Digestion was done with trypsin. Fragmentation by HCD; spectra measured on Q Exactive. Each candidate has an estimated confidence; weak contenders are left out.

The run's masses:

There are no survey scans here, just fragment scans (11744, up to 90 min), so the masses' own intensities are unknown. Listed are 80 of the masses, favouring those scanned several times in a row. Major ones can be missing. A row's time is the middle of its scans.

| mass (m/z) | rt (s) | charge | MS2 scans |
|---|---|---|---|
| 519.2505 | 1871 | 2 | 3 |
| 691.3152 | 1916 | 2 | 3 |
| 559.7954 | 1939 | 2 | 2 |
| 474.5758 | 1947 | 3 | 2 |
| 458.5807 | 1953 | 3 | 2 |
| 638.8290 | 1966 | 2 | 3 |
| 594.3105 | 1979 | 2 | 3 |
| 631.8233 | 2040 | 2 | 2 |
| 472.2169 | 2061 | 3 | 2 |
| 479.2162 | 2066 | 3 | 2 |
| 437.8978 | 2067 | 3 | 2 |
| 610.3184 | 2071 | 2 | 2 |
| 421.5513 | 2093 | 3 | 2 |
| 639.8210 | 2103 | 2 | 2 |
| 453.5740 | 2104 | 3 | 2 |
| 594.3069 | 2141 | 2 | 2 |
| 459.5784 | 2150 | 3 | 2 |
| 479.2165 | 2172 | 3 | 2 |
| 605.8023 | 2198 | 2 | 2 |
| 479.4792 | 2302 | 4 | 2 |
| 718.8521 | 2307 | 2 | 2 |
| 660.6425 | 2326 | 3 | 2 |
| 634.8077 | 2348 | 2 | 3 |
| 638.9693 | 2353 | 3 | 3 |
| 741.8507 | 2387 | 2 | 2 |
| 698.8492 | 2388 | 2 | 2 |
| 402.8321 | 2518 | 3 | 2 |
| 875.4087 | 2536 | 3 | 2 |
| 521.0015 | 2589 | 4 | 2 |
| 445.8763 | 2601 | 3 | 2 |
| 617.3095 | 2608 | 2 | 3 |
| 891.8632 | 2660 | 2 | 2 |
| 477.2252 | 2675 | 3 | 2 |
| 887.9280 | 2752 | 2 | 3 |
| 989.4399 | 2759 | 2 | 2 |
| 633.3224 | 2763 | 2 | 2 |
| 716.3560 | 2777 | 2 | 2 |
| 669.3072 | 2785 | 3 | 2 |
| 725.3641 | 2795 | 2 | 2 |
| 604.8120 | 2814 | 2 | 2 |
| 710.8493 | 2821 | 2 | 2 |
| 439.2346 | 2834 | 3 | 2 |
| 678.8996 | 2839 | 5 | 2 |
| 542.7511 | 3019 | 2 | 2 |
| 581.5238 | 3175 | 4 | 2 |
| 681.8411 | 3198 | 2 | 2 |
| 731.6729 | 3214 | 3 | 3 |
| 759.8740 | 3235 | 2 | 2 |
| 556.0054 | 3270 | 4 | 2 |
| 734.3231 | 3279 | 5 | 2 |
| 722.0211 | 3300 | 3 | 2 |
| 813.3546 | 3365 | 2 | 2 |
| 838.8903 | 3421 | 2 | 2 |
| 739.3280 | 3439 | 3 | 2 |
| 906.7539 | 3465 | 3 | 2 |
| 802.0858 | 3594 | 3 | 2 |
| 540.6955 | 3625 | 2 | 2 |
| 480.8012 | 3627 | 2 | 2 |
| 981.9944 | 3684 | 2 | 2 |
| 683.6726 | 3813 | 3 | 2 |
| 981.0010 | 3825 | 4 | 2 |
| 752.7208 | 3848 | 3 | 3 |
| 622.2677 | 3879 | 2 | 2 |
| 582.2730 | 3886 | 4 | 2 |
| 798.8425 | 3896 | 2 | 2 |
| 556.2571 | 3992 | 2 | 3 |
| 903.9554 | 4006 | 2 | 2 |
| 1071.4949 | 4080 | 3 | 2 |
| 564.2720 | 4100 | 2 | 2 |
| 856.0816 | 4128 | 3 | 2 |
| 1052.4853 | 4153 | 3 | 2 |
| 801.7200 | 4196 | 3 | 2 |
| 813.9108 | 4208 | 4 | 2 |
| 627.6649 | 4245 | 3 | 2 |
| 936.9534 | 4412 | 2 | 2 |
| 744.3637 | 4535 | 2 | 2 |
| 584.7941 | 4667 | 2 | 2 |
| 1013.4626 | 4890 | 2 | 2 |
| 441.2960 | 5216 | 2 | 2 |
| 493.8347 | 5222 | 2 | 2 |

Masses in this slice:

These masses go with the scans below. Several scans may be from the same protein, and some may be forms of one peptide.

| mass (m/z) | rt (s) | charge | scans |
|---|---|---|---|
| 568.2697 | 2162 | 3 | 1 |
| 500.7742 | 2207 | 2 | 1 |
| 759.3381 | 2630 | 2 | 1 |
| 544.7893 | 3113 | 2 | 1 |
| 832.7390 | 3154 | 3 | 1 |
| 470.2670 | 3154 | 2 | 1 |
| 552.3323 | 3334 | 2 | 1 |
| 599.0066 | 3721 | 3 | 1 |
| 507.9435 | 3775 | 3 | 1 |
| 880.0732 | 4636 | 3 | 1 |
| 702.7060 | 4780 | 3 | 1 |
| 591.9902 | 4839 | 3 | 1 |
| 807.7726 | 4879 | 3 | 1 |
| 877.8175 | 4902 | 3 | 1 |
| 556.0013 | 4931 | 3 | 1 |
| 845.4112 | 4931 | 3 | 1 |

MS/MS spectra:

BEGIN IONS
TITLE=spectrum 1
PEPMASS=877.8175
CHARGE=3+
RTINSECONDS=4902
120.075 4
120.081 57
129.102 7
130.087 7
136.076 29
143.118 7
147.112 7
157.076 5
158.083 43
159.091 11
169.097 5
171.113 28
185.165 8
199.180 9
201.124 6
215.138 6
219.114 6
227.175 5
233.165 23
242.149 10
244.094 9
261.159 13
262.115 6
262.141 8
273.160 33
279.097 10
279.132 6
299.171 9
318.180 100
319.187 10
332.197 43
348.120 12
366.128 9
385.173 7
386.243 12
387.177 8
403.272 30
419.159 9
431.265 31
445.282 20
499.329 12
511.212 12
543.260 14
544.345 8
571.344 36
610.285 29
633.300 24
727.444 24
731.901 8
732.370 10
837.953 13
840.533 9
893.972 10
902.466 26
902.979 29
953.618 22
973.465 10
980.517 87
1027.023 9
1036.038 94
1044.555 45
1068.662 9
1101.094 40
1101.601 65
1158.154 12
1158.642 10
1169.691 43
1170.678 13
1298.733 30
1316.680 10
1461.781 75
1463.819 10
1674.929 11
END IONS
Top candidate: VAFLLQGVENVYETDLLRPVIDK (confident)
Ion assignments: 120.081 = imm. F, 129.102 = y1-H2O, 130.087 = y1-NH3, 136.076 = imm. Y, 143.118 = a2, 147.112 = y1, 171.113 = b2, 199.180 = internal-LL-CO, 219.114 = internal-AF, 227.175 = internal-LL, 233.165 = internal-FL-CO, 242.149 = internal-LQ, 244.094 = internal-EN, 261.159 = internal-FL, 262.141 = y2, 299.171 = internal-LQG, 318.180 = b3, 332.197 = internal-AFL, 403.272 = a4, 431.265 = b4, 445.282 = internal-AFLL, 544.345 = b5, 571.344 = y5, 727.444 = y6, 837.953 = y14(2+), 840.533 = y7, 893.972 = y15-NH3(2+), 902.466 = y15(2+), 953.618 = y8, 980.517 = y17(2+), 1036.038 = y18-NH3(2+), 1044.555 = y18(2+), 1068.662 = y9, 1101.094 = y19(2+), 1101.601 = y19(2+) isotope, 1169.691 = y10, 1298.733 = y11, 1316.680 = b12-NH3, 1461.781 = y12, 1674.929 = y14

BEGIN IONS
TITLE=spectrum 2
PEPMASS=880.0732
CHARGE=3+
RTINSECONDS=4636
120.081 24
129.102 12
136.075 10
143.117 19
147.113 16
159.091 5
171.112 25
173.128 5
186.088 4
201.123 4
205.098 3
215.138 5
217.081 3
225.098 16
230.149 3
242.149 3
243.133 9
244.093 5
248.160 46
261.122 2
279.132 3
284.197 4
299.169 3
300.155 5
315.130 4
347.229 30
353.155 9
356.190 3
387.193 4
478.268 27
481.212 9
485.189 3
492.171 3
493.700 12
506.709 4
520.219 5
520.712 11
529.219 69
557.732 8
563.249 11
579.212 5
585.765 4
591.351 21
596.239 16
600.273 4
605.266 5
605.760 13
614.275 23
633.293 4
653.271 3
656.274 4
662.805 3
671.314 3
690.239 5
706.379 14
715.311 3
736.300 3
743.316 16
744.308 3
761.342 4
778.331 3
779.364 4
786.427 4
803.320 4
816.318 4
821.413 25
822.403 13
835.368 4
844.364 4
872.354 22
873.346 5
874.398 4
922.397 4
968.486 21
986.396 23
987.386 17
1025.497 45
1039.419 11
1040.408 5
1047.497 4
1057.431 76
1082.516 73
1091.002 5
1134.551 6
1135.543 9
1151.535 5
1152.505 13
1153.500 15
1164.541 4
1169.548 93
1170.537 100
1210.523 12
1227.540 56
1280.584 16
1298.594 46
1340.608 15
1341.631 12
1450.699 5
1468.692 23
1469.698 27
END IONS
Top candidate: SHQQDFENALGLESGGFDDLMVTK (confident)
Ion assignments: 120.081 = imm. F, 129.102 = y1-H2O, 143.117 = internal-LG-CO, 147.113 = y1, 171.112 = internal-LG, 173.128 = internal-VT-CO, 186.088 = internal-NA, 201.123 = internal-VT, 205.098 = internal-GF, 215.138 = internal-LE-CO, 217.081 = internal-ES, 225.098 = b2, 230.149 = y2-H2O, 242.149 = internal-ALG, 243.133 = internal-LE, 244.093 = internal-QD, 248.160 = y2, 284.197 = internal-LGL, 299.169 = internal-NAL, 300.155 = internal-GLE, 315.130 = internal-ENA, 347.229 = y3, 353.155 = b3, 356.190 = internal-NALG, 478.268 = y4, 481.212 = b4, 485.189 = b8-NH3(2+), 493.700 = b8(2+), 520.219 = b9-H2O(2+), 520.712 = b9-NH3(2+), 529.219 = b9(2+), 579.212 = b5-NH3, 585.765 = b10(2+), 591.351 = y5, 596.239 = b5, 605.266 = b11-H2O(2+), 605.760 = b11-NH3(2+), 614.275 = b11(2+), 706.379 = y6, 715.311 = a6, 743.316 = b6, 821.413 = y7, 872.354 = b7, 874.398 = precursor-NH3(3+), 968.486 = y8, 986.396 = b8, 1025.497 = y9, 1039.419 = b9-H2O, 1040.408 = b9-NH3, 1057.431 = b9, 1082.516 = y10, 1151.535 = y11-H2O, 1152.505 = b10-H2O, 1153.500 = b10-NH3, 1169.548 = y11, 1210.523 = b11-NH3, 1227.540 = b11, 1280.584 = y12-H2O, 1298.594 = y12, 1340.608 = b12, 1450.699 = y14-H2O, 1468.692 = y14, 1469.698 = y14 isotope

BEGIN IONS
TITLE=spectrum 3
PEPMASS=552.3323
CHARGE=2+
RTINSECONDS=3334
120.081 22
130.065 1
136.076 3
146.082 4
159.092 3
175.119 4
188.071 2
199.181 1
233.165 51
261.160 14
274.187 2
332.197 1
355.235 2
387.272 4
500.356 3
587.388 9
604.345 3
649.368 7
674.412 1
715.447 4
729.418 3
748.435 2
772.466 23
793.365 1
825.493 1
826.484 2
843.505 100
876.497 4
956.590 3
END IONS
Top candidate: FIAGQSLLVR (confident)
Ion assignments: 120.081 = imm. F, 175.119 = y1, 233.165 = a2, 261.160 = b2, 274.187 = y2, 332.197 = b3, 387.272 = y3, 500.356 = y4, 587.388 = y5, 715.447 = y6, 772.466 = y7, 825.493 = y8-H2O, 826.484 = y8-NH3, 843.505 = y8, 956.590 = y9

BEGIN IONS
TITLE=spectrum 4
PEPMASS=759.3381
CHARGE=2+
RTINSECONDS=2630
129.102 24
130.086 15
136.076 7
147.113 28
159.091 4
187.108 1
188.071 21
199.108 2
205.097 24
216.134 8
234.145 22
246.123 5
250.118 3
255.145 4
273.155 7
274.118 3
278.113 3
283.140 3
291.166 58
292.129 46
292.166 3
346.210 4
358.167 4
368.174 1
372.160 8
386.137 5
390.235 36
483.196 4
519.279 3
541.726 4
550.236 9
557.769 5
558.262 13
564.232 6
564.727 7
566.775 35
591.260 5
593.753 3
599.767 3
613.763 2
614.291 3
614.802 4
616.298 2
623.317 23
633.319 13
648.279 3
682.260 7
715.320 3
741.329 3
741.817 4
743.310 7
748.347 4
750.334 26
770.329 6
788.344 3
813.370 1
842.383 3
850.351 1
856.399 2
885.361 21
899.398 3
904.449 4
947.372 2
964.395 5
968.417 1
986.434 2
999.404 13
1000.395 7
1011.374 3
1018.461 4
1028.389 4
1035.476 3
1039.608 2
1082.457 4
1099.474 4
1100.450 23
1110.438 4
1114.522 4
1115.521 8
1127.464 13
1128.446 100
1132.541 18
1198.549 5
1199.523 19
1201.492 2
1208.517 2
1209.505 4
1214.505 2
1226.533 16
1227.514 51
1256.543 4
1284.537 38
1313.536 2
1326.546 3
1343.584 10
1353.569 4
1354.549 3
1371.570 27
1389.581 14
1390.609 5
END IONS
Top candidate: C(+39.99)ELPMRDNEVGSK (leaning)
Ion assignments: 129.102 = y1-H2O, 130.086 = y1-NH3, 147.113 = y1, 216.134 = y2-H2O, 234.145 = y2, 273.155 = y3-H2O, 291.166 = y3, 386.137 = b3, 390.235 = y4, 519.279 = y5, 557.769 = y10-H2O(2+), 558.262 = y10-NH3(2+), 564.727 = b9(2+), 566.775 = y10(2+), 614.802 = y11-NH3(2+), 616.298 = y6-NH3, 623.317 = y11(2+), 633.319 = y6, 743.310 = internal-PMRDNE, 748.347 = y7, 750.334 = precursor-H2O(2+), 770.329 = b6, 885.361 = b7, 904.449 = y8, 999.404 = b8, 1018.461 = y9-NH3, 1100.450 = a9, 1110.438 = b9-H2O, 1114.522 = y10-H2O, 1115.521 = y10-NH3, 1128.446 = b9, 1132.541 = y10, 1199.523 = a10, 1209.505 = b10-H2O, 1227.514 = b10, 1256.543 = a11, 1284.537 = b11, 1353.569 = b12-H2O, 1354.549 = b12-NH3, 1371.570 = b12

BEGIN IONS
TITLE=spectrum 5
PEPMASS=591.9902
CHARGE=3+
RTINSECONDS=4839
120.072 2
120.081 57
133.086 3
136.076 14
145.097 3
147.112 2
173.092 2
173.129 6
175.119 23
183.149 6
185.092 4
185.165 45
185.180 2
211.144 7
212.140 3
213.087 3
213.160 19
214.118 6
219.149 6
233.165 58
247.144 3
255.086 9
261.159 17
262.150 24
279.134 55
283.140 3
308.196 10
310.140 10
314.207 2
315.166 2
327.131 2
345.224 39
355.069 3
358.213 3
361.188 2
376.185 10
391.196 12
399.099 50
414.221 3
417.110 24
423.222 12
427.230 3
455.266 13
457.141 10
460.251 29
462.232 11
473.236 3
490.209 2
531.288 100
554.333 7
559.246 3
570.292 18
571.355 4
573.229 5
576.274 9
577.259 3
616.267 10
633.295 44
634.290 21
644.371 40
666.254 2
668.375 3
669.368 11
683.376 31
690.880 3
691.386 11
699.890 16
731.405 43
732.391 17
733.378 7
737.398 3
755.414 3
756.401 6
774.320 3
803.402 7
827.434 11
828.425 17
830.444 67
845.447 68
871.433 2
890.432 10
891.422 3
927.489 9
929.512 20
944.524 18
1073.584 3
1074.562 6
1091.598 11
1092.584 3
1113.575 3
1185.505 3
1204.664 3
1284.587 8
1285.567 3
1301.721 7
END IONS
Top candidate: FIDPPLFVNSLADAVR (confident)
Ion assignments: 120.081 = imm. F, 175.119 = y1, 183.149 = internal-PL-CO, 185.092 = internal-DP-CO, 211.144 = internal-PL, 213.087 = internal-DP, 214.118 = internal-VN, 219.149 = internal-FV-CO, 233.165 = a2, 247.144 = internal-FV, 261.159 = b2, 308.196 = internal-PPL, 310.140 = internal-DPP, 315.166 = internal-NSL, 345.224 = y3, 358.213 = internal-PLF, 361.188 = internal-FVN, 376.185 = b3, 414.221 = y8-H2O(2+), 423.222 = y8(2+), 455.266 = internal-PPLF, 460.251 = y4, 473.236 = b4, 531.288 = y5, 554.333 = internal-PPLFV, 570.292 = b5, 644.371 = y6, 668.375 = internal-PPLFVN, 683.376 = b6, 690.880 = y13-H2O(2+), 699.890 = y13(2+), 731.405 = y7, 827.434 = y8-H2O, 828.425 = y8-NH3, 830.444 = b7, 845.447 = y8, 927.489 = y9-NH3, 929.512 = b8, 944.524 = y9, 1074.562 = y10-NH3, 1204.664 = y11, 1301.721 = y12

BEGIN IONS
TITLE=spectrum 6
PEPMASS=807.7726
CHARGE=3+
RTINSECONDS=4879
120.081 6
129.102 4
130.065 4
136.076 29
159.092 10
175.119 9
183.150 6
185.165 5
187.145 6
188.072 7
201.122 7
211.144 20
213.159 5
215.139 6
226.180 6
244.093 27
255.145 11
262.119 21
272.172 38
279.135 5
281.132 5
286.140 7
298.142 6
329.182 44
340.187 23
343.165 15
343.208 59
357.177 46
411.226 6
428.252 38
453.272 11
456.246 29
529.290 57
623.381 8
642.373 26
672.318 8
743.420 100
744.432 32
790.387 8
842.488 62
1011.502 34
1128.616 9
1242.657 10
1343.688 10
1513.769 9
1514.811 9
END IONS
Top candidate: AGDIVPIEIGLTDGDLVTLWAPR (confident)
Ion assignments: 159.092 = imm. W, 175.119 = y1, 183.150 = internal-PI-CO, 185.165 = internal-IV-CO, 187.145 = internal-LT-CO, 201.122 = internal-VT, 211.144 = internal-PI, 213.159 = internal-IV, 215.139 = internal-LT, 244.093 = b3, 255.145 = y2-NH3, 272.172 = y2, 286.140 = internal-GDI, 329.182 = a4, 340.187 = internal-PIE, 343.208 = y3, 357.177 = b4, 428.252 = a5, 453.272 = internal-PIEI, 456.246 = b5, 529.290 = y4, 623.381 = internal-PIEIGL, 642.373 = y5, 743.420 = y6, 842.488 = y7, 1242.657 = y11, 1343.688 = y12

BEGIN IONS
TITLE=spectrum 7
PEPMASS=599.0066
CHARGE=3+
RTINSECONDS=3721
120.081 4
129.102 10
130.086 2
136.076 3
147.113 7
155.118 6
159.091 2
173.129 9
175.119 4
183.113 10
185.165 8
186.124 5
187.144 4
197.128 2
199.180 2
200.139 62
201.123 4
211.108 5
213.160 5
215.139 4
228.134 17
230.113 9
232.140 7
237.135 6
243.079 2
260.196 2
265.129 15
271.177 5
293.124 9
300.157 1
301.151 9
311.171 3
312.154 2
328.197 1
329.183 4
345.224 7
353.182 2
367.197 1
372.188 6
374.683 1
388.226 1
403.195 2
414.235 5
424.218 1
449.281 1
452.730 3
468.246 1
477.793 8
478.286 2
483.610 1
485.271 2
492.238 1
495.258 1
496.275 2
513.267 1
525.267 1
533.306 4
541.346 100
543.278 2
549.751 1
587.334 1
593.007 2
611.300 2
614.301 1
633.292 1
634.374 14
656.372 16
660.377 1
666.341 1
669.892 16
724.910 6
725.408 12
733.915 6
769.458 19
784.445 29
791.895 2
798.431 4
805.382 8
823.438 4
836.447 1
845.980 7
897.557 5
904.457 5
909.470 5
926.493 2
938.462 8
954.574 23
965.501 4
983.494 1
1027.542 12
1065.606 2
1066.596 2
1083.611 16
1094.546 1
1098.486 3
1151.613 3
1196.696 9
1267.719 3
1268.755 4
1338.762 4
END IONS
Top candidate: NLTQAALEGKLDPVIGR (confident)
Ion assignments: 175.119 = y1, 185.165 = internal-VI-CO, 186.124 = internal-GK, 187.144 = internal-LT-CO, 197.128 = internal-PV, 200.139 = a2, 211.108 = b2-NH3, 213.160 = internal-VI, 215.139 = internal-LT, 228.134 = b2, 230.113 = internal-TQ, 232.140 = y2, 271.177 = y5(2+), 300.157 = internal-LEG, 301.151 = internal-TQA, 311.171 = b3-H2O, 312.154 = b3-NH3, 328.197 = y3-NH3, 329.183 = b3, 345.224 = y3, 372.188 = internal-TQAA, 414.235 = internal-LTQA, 449.281 = y8(2+), 477.793 = y9(2+), 533.306 = y10-H2O(2+), 541.346 = y5, 593.007 = precursor-H2O(3+), 634.374 = y12(2+), 656.372 = y6, 669.892 = y13(2+), 724.910 = y14-H2O(2+), 725.408 = y14-NH3(2+), 733.915 = y14(2+), 769.458 = y7, 784.445 = y15(2+), 823.438 = b8-H2O, 897.557 = y8, 954.574 = y9, 1065.606 = y10-H2O, 1066.596 = y10-NH3, 1083.611 = y10, 1196.696 = y11, 1338.762 = y13

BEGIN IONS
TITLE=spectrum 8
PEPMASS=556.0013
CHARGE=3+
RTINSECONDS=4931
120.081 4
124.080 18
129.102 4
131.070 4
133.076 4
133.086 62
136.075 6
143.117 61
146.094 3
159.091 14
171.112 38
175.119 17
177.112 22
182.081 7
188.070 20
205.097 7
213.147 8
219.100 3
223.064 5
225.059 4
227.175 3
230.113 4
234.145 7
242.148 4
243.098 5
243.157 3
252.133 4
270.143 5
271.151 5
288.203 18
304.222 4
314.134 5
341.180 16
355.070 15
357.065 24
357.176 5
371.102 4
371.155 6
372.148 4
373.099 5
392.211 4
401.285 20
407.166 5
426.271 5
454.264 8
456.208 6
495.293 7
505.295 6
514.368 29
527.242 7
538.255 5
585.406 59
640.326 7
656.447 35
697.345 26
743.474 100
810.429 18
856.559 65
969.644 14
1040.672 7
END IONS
Top candidate: GIADPTAAILSAALLLR (confident)
Ion assignments: 143.117 = a2, 171.112 = b2, 175.119 = y1, 227.175 = internal-IL, 230.113 = internal-SAA, 242.148 = b3, 252.133 = internal-PTA-H2O, 270.143 = internal-PTA, 288.203 = y2, 314.134 = internal-DPT, 341.180 = internal-PTAA, 357.176 = b4, 401.285 = y3, 454.264 = internal-PTAAI, 514.368 = y4, 585.406 = y5, 656.447 = y6, 697.345 = b8, 743.474 = y7, 810.429 = b9, 856.559 = y8, 969.644 = y9, 1040.672 = y10

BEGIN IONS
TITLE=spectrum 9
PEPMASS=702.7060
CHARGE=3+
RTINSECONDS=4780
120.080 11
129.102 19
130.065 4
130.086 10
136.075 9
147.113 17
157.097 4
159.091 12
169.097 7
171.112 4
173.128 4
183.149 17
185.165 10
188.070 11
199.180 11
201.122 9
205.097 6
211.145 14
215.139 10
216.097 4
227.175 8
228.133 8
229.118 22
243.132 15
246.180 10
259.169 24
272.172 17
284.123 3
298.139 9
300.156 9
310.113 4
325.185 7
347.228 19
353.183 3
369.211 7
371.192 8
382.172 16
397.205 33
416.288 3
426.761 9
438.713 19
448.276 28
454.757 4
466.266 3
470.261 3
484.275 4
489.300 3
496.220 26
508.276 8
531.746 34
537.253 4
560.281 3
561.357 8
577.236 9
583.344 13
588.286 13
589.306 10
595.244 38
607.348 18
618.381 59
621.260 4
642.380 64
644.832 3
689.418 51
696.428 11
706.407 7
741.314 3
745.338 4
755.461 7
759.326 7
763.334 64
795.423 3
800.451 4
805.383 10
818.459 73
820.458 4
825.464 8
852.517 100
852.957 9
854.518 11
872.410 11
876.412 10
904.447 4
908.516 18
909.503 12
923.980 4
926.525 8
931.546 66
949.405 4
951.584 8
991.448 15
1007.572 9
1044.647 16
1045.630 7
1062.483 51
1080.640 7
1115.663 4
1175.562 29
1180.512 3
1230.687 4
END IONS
Top candidate: GHDLGDPAIDALLEAGITTVK (confident)
Ion assignments: 129.102 = y1-H2O, 130.086 = y1-NH3, 147.113 = y1, 169.097 = internal-PA, 171.112 = internal-LG, 173.128 = internal-TV-CO, 199.180 = internal-LL-CO, 201.122 = internal-TV, 215.139 = internal-IT, 227.175 = internal-LL, 229.118 = internal-DL, 243.132 = internal-LE, 246.180 = y2, 284.123 = internal-DPA, 300.156 = internal-AID, 310.113 = b3, 347.228 = y3, 371.192 = internal-AIDA, 382.172 = b8(2+), 397.205 = internal-DPAI, 438.713 = b9(2+), 448.276 = y4, 496.220 = b10(2+), 531.746 = b11(2+), 561.357 = y5, 577.236 = b6-H2O, 588.286 = b12(2+), 595.244 = b6, 618.381 = y6, 644.832 = b13(2+), 689.418 = y7, 763.334 = b8, 800.451 = y8-H2O, 818.459 = y8, 876.412 = b9, 931.546 = y9, 991.448 = b10, 1062.483 = b11, 1115.663 = y11, 1175.562 = b12, 1230.687 = y12

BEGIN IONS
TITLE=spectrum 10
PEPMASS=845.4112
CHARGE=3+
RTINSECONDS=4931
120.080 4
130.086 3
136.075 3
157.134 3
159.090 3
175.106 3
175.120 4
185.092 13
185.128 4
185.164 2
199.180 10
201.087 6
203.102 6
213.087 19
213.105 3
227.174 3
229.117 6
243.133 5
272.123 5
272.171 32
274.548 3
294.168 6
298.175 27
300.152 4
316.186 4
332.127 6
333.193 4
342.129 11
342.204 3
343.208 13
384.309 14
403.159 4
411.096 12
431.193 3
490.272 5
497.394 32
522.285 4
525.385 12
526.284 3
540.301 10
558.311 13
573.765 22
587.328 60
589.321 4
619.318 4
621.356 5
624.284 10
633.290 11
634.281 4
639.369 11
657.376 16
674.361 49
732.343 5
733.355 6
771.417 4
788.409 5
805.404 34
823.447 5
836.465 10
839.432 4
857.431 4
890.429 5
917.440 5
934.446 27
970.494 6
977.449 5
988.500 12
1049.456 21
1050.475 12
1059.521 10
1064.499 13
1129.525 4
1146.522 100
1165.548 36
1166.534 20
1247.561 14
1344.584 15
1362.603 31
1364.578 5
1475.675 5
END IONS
Top candidate: TTILEVMAEAIDTPDEMSPFAPR (confident)
Ion assignments: 120.080 = imm. F, 157.134 = internal-AI-CO, 175.106 = a2, 175.120 = y1, 185.092 = b2-H2O, 185.128 = internal-AI, 199.180 = internal-IL-CO, 201.087 = internal-AE, 203.102 = b2, 213.087 = internal-PD, 227.174 = internal-IL, 229.117 = internal-EV, 243.133 = internal-LE, 272.123 = internal-AEA, 272.171 = y2, 294.168 = y5(2+), 298.175 = b3-H2O, 300.152 = internal-AID, 316.186 = b3, 332.127 = internal-MAE, 342.129 = internal-PDE, 342.204 = internal-LEV, 343.208 = y3, 431.193 = internal-EVMA, 490.272 = y4, 540.301 = b5-H2O, 558.311 = b5, 573.765 = y10(2+), 587.328 = y5, 624.284 = y11(2+), 639.369 = b6-H2O, 657.376 = b6, 674.361 = y6, 788.409 = b7, 805.404 = y7, 934.446 = y8, 970.494 = b9-H2O, 988.500 = b9, 1049.456 = y9, 1059.521 = b10, 1146.522 = y10, 1247.561 = y11, 1344.584 = y12-H2O, 1362.603 = y12, 1475.675 = y13

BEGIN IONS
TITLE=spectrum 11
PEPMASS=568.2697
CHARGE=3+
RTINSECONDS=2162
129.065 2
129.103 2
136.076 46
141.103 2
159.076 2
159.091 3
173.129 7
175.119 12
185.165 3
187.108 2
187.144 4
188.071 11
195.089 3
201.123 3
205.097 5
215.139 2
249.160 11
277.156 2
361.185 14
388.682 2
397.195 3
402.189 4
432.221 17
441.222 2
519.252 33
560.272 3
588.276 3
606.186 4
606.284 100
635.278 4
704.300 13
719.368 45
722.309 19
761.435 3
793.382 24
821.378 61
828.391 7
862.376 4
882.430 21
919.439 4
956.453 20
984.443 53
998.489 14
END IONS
Top candidate: YREGESVYISSAGER (confident)
Ion assignments: 129.065 = internal-AG, 136.076 = imm. Y, 159.076 = internal-SA, 173.129 = internal-IS-CO, 175.119 = y1, 187.108 = internal-SV, 201.123 = internal-IS, 249.160 = internal-YI-CO, 277.156 = internal-YI, 361.185 = y3, 402.189 = b7-H2O(2+), 432.221 = y4, 519.252 = y5, 588.276 = y6-H2O, 606.284 = y6, 635.278 = b5, 704.300 = b6-H2O, 719.368 = y7, 722.309 = b6, 793.382 = a7, 821.378 = b7, 882.430 = y8, 956.453 = a8, 984.443 = b8

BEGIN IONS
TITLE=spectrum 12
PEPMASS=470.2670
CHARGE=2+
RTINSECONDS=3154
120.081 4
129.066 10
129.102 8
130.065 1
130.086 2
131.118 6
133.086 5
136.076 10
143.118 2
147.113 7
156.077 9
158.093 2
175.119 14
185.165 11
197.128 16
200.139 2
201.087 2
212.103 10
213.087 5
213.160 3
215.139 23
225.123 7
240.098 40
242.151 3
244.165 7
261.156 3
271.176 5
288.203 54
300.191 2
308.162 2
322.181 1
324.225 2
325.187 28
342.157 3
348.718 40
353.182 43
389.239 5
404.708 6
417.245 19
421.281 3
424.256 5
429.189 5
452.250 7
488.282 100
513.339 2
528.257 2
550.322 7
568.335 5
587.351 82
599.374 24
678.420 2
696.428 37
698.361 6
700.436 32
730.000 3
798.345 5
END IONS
Top candidate: (-17.03)-QQIVAELR (confident)
Ion assignments: 158.093 = y1-NH3, 175.119 = y1, 185.165 = internal-IV-CO, 201.087 = internal-AE, 212.103 = a2, 213.160 = internal-IV, 240.098 = b2, 242.151 = internal-QI, 271.176 = y2-NH3, 288.203 = y2, 325.187 = a3, 353.182 = b3, 417.245 = y3, 424.256 = a4, 452.250 = b4, 488.282 = y4, 587.351 = y5, 700.436 = y6

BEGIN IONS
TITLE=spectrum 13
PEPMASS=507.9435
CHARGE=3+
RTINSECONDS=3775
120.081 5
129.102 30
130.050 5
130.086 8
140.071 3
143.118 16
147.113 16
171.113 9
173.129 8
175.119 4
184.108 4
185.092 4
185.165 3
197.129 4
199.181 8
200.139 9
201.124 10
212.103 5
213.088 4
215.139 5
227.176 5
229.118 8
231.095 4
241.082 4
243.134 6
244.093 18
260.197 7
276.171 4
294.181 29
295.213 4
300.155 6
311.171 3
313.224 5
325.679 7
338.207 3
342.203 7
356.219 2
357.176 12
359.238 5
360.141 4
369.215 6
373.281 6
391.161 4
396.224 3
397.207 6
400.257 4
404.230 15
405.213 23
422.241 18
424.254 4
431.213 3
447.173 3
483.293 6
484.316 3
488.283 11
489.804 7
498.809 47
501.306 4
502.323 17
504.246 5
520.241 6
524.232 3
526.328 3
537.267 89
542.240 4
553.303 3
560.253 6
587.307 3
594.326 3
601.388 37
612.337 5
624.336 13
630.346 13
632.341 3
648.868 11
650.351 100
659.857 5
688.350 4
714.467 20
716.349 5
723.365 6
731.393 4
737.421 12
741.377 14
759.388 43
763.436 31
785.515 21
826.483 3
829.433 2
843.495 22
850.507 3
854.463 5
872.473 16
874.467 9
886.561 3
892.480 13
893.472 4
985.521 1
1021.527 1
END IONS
Top candidate: AKLSTEELLDQFK (confident)
Ion assignments: 120.081 = imm. F, 129.102 = y1-H2O, 130.086 = y1-NH3, 147.113 = y1, 173.129 = internal-LS-CO, 199.181 = internal-LL-CO, 200.139 = b2, 201.124 = internal-LS, 215.139 = internal-EL-CO, 227.176 = internal-LL, 229.118 = internal-LD, 243.134 = internal-EL, 244.093 = internal-DQ, 276.171 = y2-H2O, 294.181 = y2, 295.213 = b3-H2O, 313.224 = b3, 325.679 = y5(2+), 338.207 = internal-ELL-H2O, 342.203 = internal-LLD, 356.219 = internal-ELL, 357.176 = internal-LDQ, 360.141 = internal-TEE, 391.161 = internal-DQF, 400.257 = b4, 404.230 = y3-H2O, 405.213 = y3-NH3, 422.241 = y3, 431.213 = internal-LSTE, 447.173 = internal-STEE, 483.293 = b5-H2O, 501.306 = b5, 504.246 = internal-LDQF, 520.241 = y4-NH3, 537.267 = y4, 612.337 = b6-H2O, 630.346 = b6, 632.341 = y5-H2O, 650.351 = y5, 731.393 = a7, 741.377 = b7-H2O, 759.388 = b7, 763.436 = y6, 854.463 = b8-H2O, 872.473 = b8, 874.467 = y7-H2O, 892.480 = y7, 1021.527 = y8
Further peaks fit a co-eluting peptide: QTALVELLK (2+), giving 260.197 = y2, 373.281 = y3, 502.323 = y4, 601.388 = y5, 785.515 = y7, 886.561 = y8

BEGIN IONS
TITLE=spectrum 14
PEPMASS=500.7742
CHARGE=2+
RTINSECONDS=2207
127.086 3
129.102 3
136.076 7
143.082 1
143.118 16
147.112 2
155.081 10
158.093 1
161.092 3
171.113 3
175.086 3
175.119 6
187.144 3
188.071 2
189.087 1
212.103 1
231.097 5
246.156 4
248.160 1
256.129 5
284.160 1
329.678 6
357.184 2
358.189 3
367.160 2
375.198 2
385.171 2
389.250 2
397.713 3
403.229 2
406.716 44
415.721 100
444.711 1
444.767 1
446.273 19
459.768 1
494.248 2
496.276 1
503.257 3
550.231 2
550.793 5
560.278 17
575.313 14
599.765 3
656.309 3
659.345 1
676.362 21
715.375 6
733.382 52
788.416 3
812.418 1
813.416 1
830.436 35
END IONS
Top candidate: GLPGTEGTLR (confident)
Ion assignments: 127.086 = internal-PG-CO, 143.118 = a2, 155.081 = internal-PG, 158.093 = y1-NH3, 171.113 = b2, 175.119 = y1, 231.097 = internal-TE, 256.129 = internal-PGT, 329.678 = y6-H2O(2+), 358.189 = y7-H2O(2+), 385.171 = internal-PGTE, 389.250 = y3, 406.716 = y8-H2O(2+), 415.721 = y8(2+), 446.273 = y4, 575.313 = y5, 676.362 = y6, 715.375 = y7-H2O, 733.382 = y7, 812.418 = y8-H2O, 813.416 = y8-NH3, 830.436 = y8

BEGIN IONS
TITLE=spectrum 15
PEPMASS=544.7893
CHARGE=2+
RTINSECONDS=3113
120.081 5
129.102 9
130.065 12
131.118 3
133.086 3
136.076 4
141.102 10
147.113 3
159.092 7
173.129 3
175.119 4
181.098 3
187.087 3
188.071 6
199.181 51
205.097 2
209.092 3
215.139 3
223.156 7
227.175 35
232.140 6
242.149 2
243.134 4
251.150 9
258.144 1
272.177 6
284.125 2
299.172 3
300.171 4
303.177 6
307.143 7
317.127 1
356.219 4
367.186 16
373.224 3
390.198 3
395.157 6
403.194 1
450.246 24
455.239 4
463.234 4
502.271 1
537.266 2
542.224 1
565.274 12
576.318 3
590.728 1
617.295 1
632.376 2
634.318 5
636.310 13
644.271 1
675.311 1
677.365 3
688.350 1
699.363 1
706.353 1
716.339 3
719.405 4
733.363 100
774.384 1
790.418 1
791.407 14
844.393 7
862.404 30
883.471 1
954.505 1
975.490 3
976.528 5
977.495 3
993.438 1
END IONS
Top candidate: LLEPADFAGR (confident)
Ion assignments: 120.081 = imm. F, 175.119 = y1, 199.181 = a2, 215.139 = internal-LE-CO, 227.175 = b2, 232.140 = y2, 243.134 = internal-LE, 284.125 = internal-PAD, 303.177 = y3, 356.219 = b3, 367.186 = y7(2+), 450.246 = y4, 565.274 = y5, 636.310 = y6, 716.339 = y7-NH3, 733.363 = y7, 844.393 = y8-H2O, 862.404 = y8, 975.490 = y9
Further peaks fit a co-eluting peptide: HLGFPFKEN (2+), giving 251.150 = b2, 390.198 = y3, 455.239 = b4, 537.266 = y4, 634.318 = y5, 699.363 = b6

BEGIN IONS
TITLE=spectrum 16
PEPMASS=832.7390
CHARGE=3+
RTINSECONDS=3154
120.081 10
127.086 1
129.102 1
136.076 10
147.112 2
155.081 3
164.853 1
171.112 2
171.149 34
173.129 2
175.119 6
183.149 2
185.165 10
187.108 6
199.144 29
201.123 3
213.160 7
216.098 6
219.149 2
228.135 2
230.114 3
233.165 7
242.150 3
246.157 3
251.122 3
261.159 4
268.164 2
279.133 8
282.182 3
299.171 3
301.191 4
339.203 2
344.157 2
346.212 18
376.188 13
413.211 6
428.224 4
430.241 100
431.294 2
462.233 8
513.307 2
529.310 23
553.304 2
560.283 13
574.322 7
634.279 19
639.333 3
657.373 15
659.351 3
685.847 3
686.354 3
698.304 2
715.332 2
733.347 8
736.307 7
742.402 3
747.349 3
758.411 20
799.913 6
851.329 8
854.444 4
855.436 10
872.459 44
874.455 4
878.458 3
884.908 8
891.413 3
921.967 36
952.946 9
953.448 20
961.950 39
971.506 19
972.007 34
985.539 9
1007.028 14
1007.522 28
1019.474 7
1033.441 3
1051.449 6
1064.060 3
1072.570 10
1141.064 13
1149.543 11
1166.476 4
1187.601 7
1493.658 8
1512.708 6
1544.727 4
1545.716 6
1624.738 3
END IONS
Top candidate: VVFLDPGHSGANDDSINTQVPTGR (confident)
Ion assignments: 120.081 = imm. F, 127.086 = internal-PG-CO, 155.081 = internal-PG, 171.149 = a2, 173.129 = internal-SI-CO, 175.119 = y1, 199.144 = b2, 201.123 = internal-SI, 216.098 = internal-NT, 228.135 = internal-IN, 230.114 = internal-TQ, 233.165 = internal-FL-CO, 261.159 = internal-FL, 344.157 = internal-NTQ, 346.212 = b3, 376.188 = internal-FLD, 413.211 = y4-NH3, 428.224 = y8-NH3(2+), 430.241 = y4, 529.310 = y5, 574.322 = b5, 657.373 = y6, 758.411 = y7, 854.444 = y8-H2O, 855.436 = y8-NH3, 872.459 = y8, 884.908 = y17(2+), 952.946 = y19-H2O(2+), 953.448 = y19-H2O(2+) isotope, 961.950 = y19(2+), 985.539 = y9, 1019.474 = y20(2+), 1072.570 = y10, 1149.543 = y22(2+), 1187.601 = y11, 1493.658 = b15-H2O, 1544.727 = y15

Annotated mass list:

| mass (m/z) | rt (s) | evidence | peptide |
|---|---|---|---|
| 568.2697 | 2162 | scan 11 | YREGESVYISSAGER |
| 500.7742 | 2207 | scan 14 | GLPGTEGTLR |
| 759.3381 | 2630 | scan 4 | C(+39.99)ELPMRDNEVGSK (uncertain) |
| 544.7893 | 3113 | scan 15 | LLEPADFAGR |
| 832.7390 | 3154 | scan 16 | VVFLDPGHSGANDDSINTQVPTGR |
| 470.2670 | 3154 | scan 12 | (-17.03)-QQIVAELR |
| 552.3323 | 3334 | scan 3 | FIAGQSLLVR |
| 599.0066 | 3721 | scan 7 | NLTQAALEGKLDPVIGR |
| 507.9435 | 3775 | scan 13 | AKLSTEELLDQFK |
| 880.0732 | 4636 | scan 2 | SHQQDFENALGLESGGFDDLMVTK |
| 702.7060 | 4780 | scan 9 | GHDLGDPAIDALLEAGITTVK |
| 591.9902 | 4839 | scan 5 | FIDPPLFVNSLADAVR |
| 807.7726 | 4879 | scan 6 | AGDIVPIEIGLTDGDLVTLWAPR |
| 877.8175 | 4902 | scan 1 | VAFLLQGVENVYETDLLRPVIDK |
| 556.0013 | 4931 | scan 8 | GIADPTAAILSAALLLR |
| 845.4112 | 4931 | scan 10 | TTILEVMAEAIDTPDEMSPFAPR |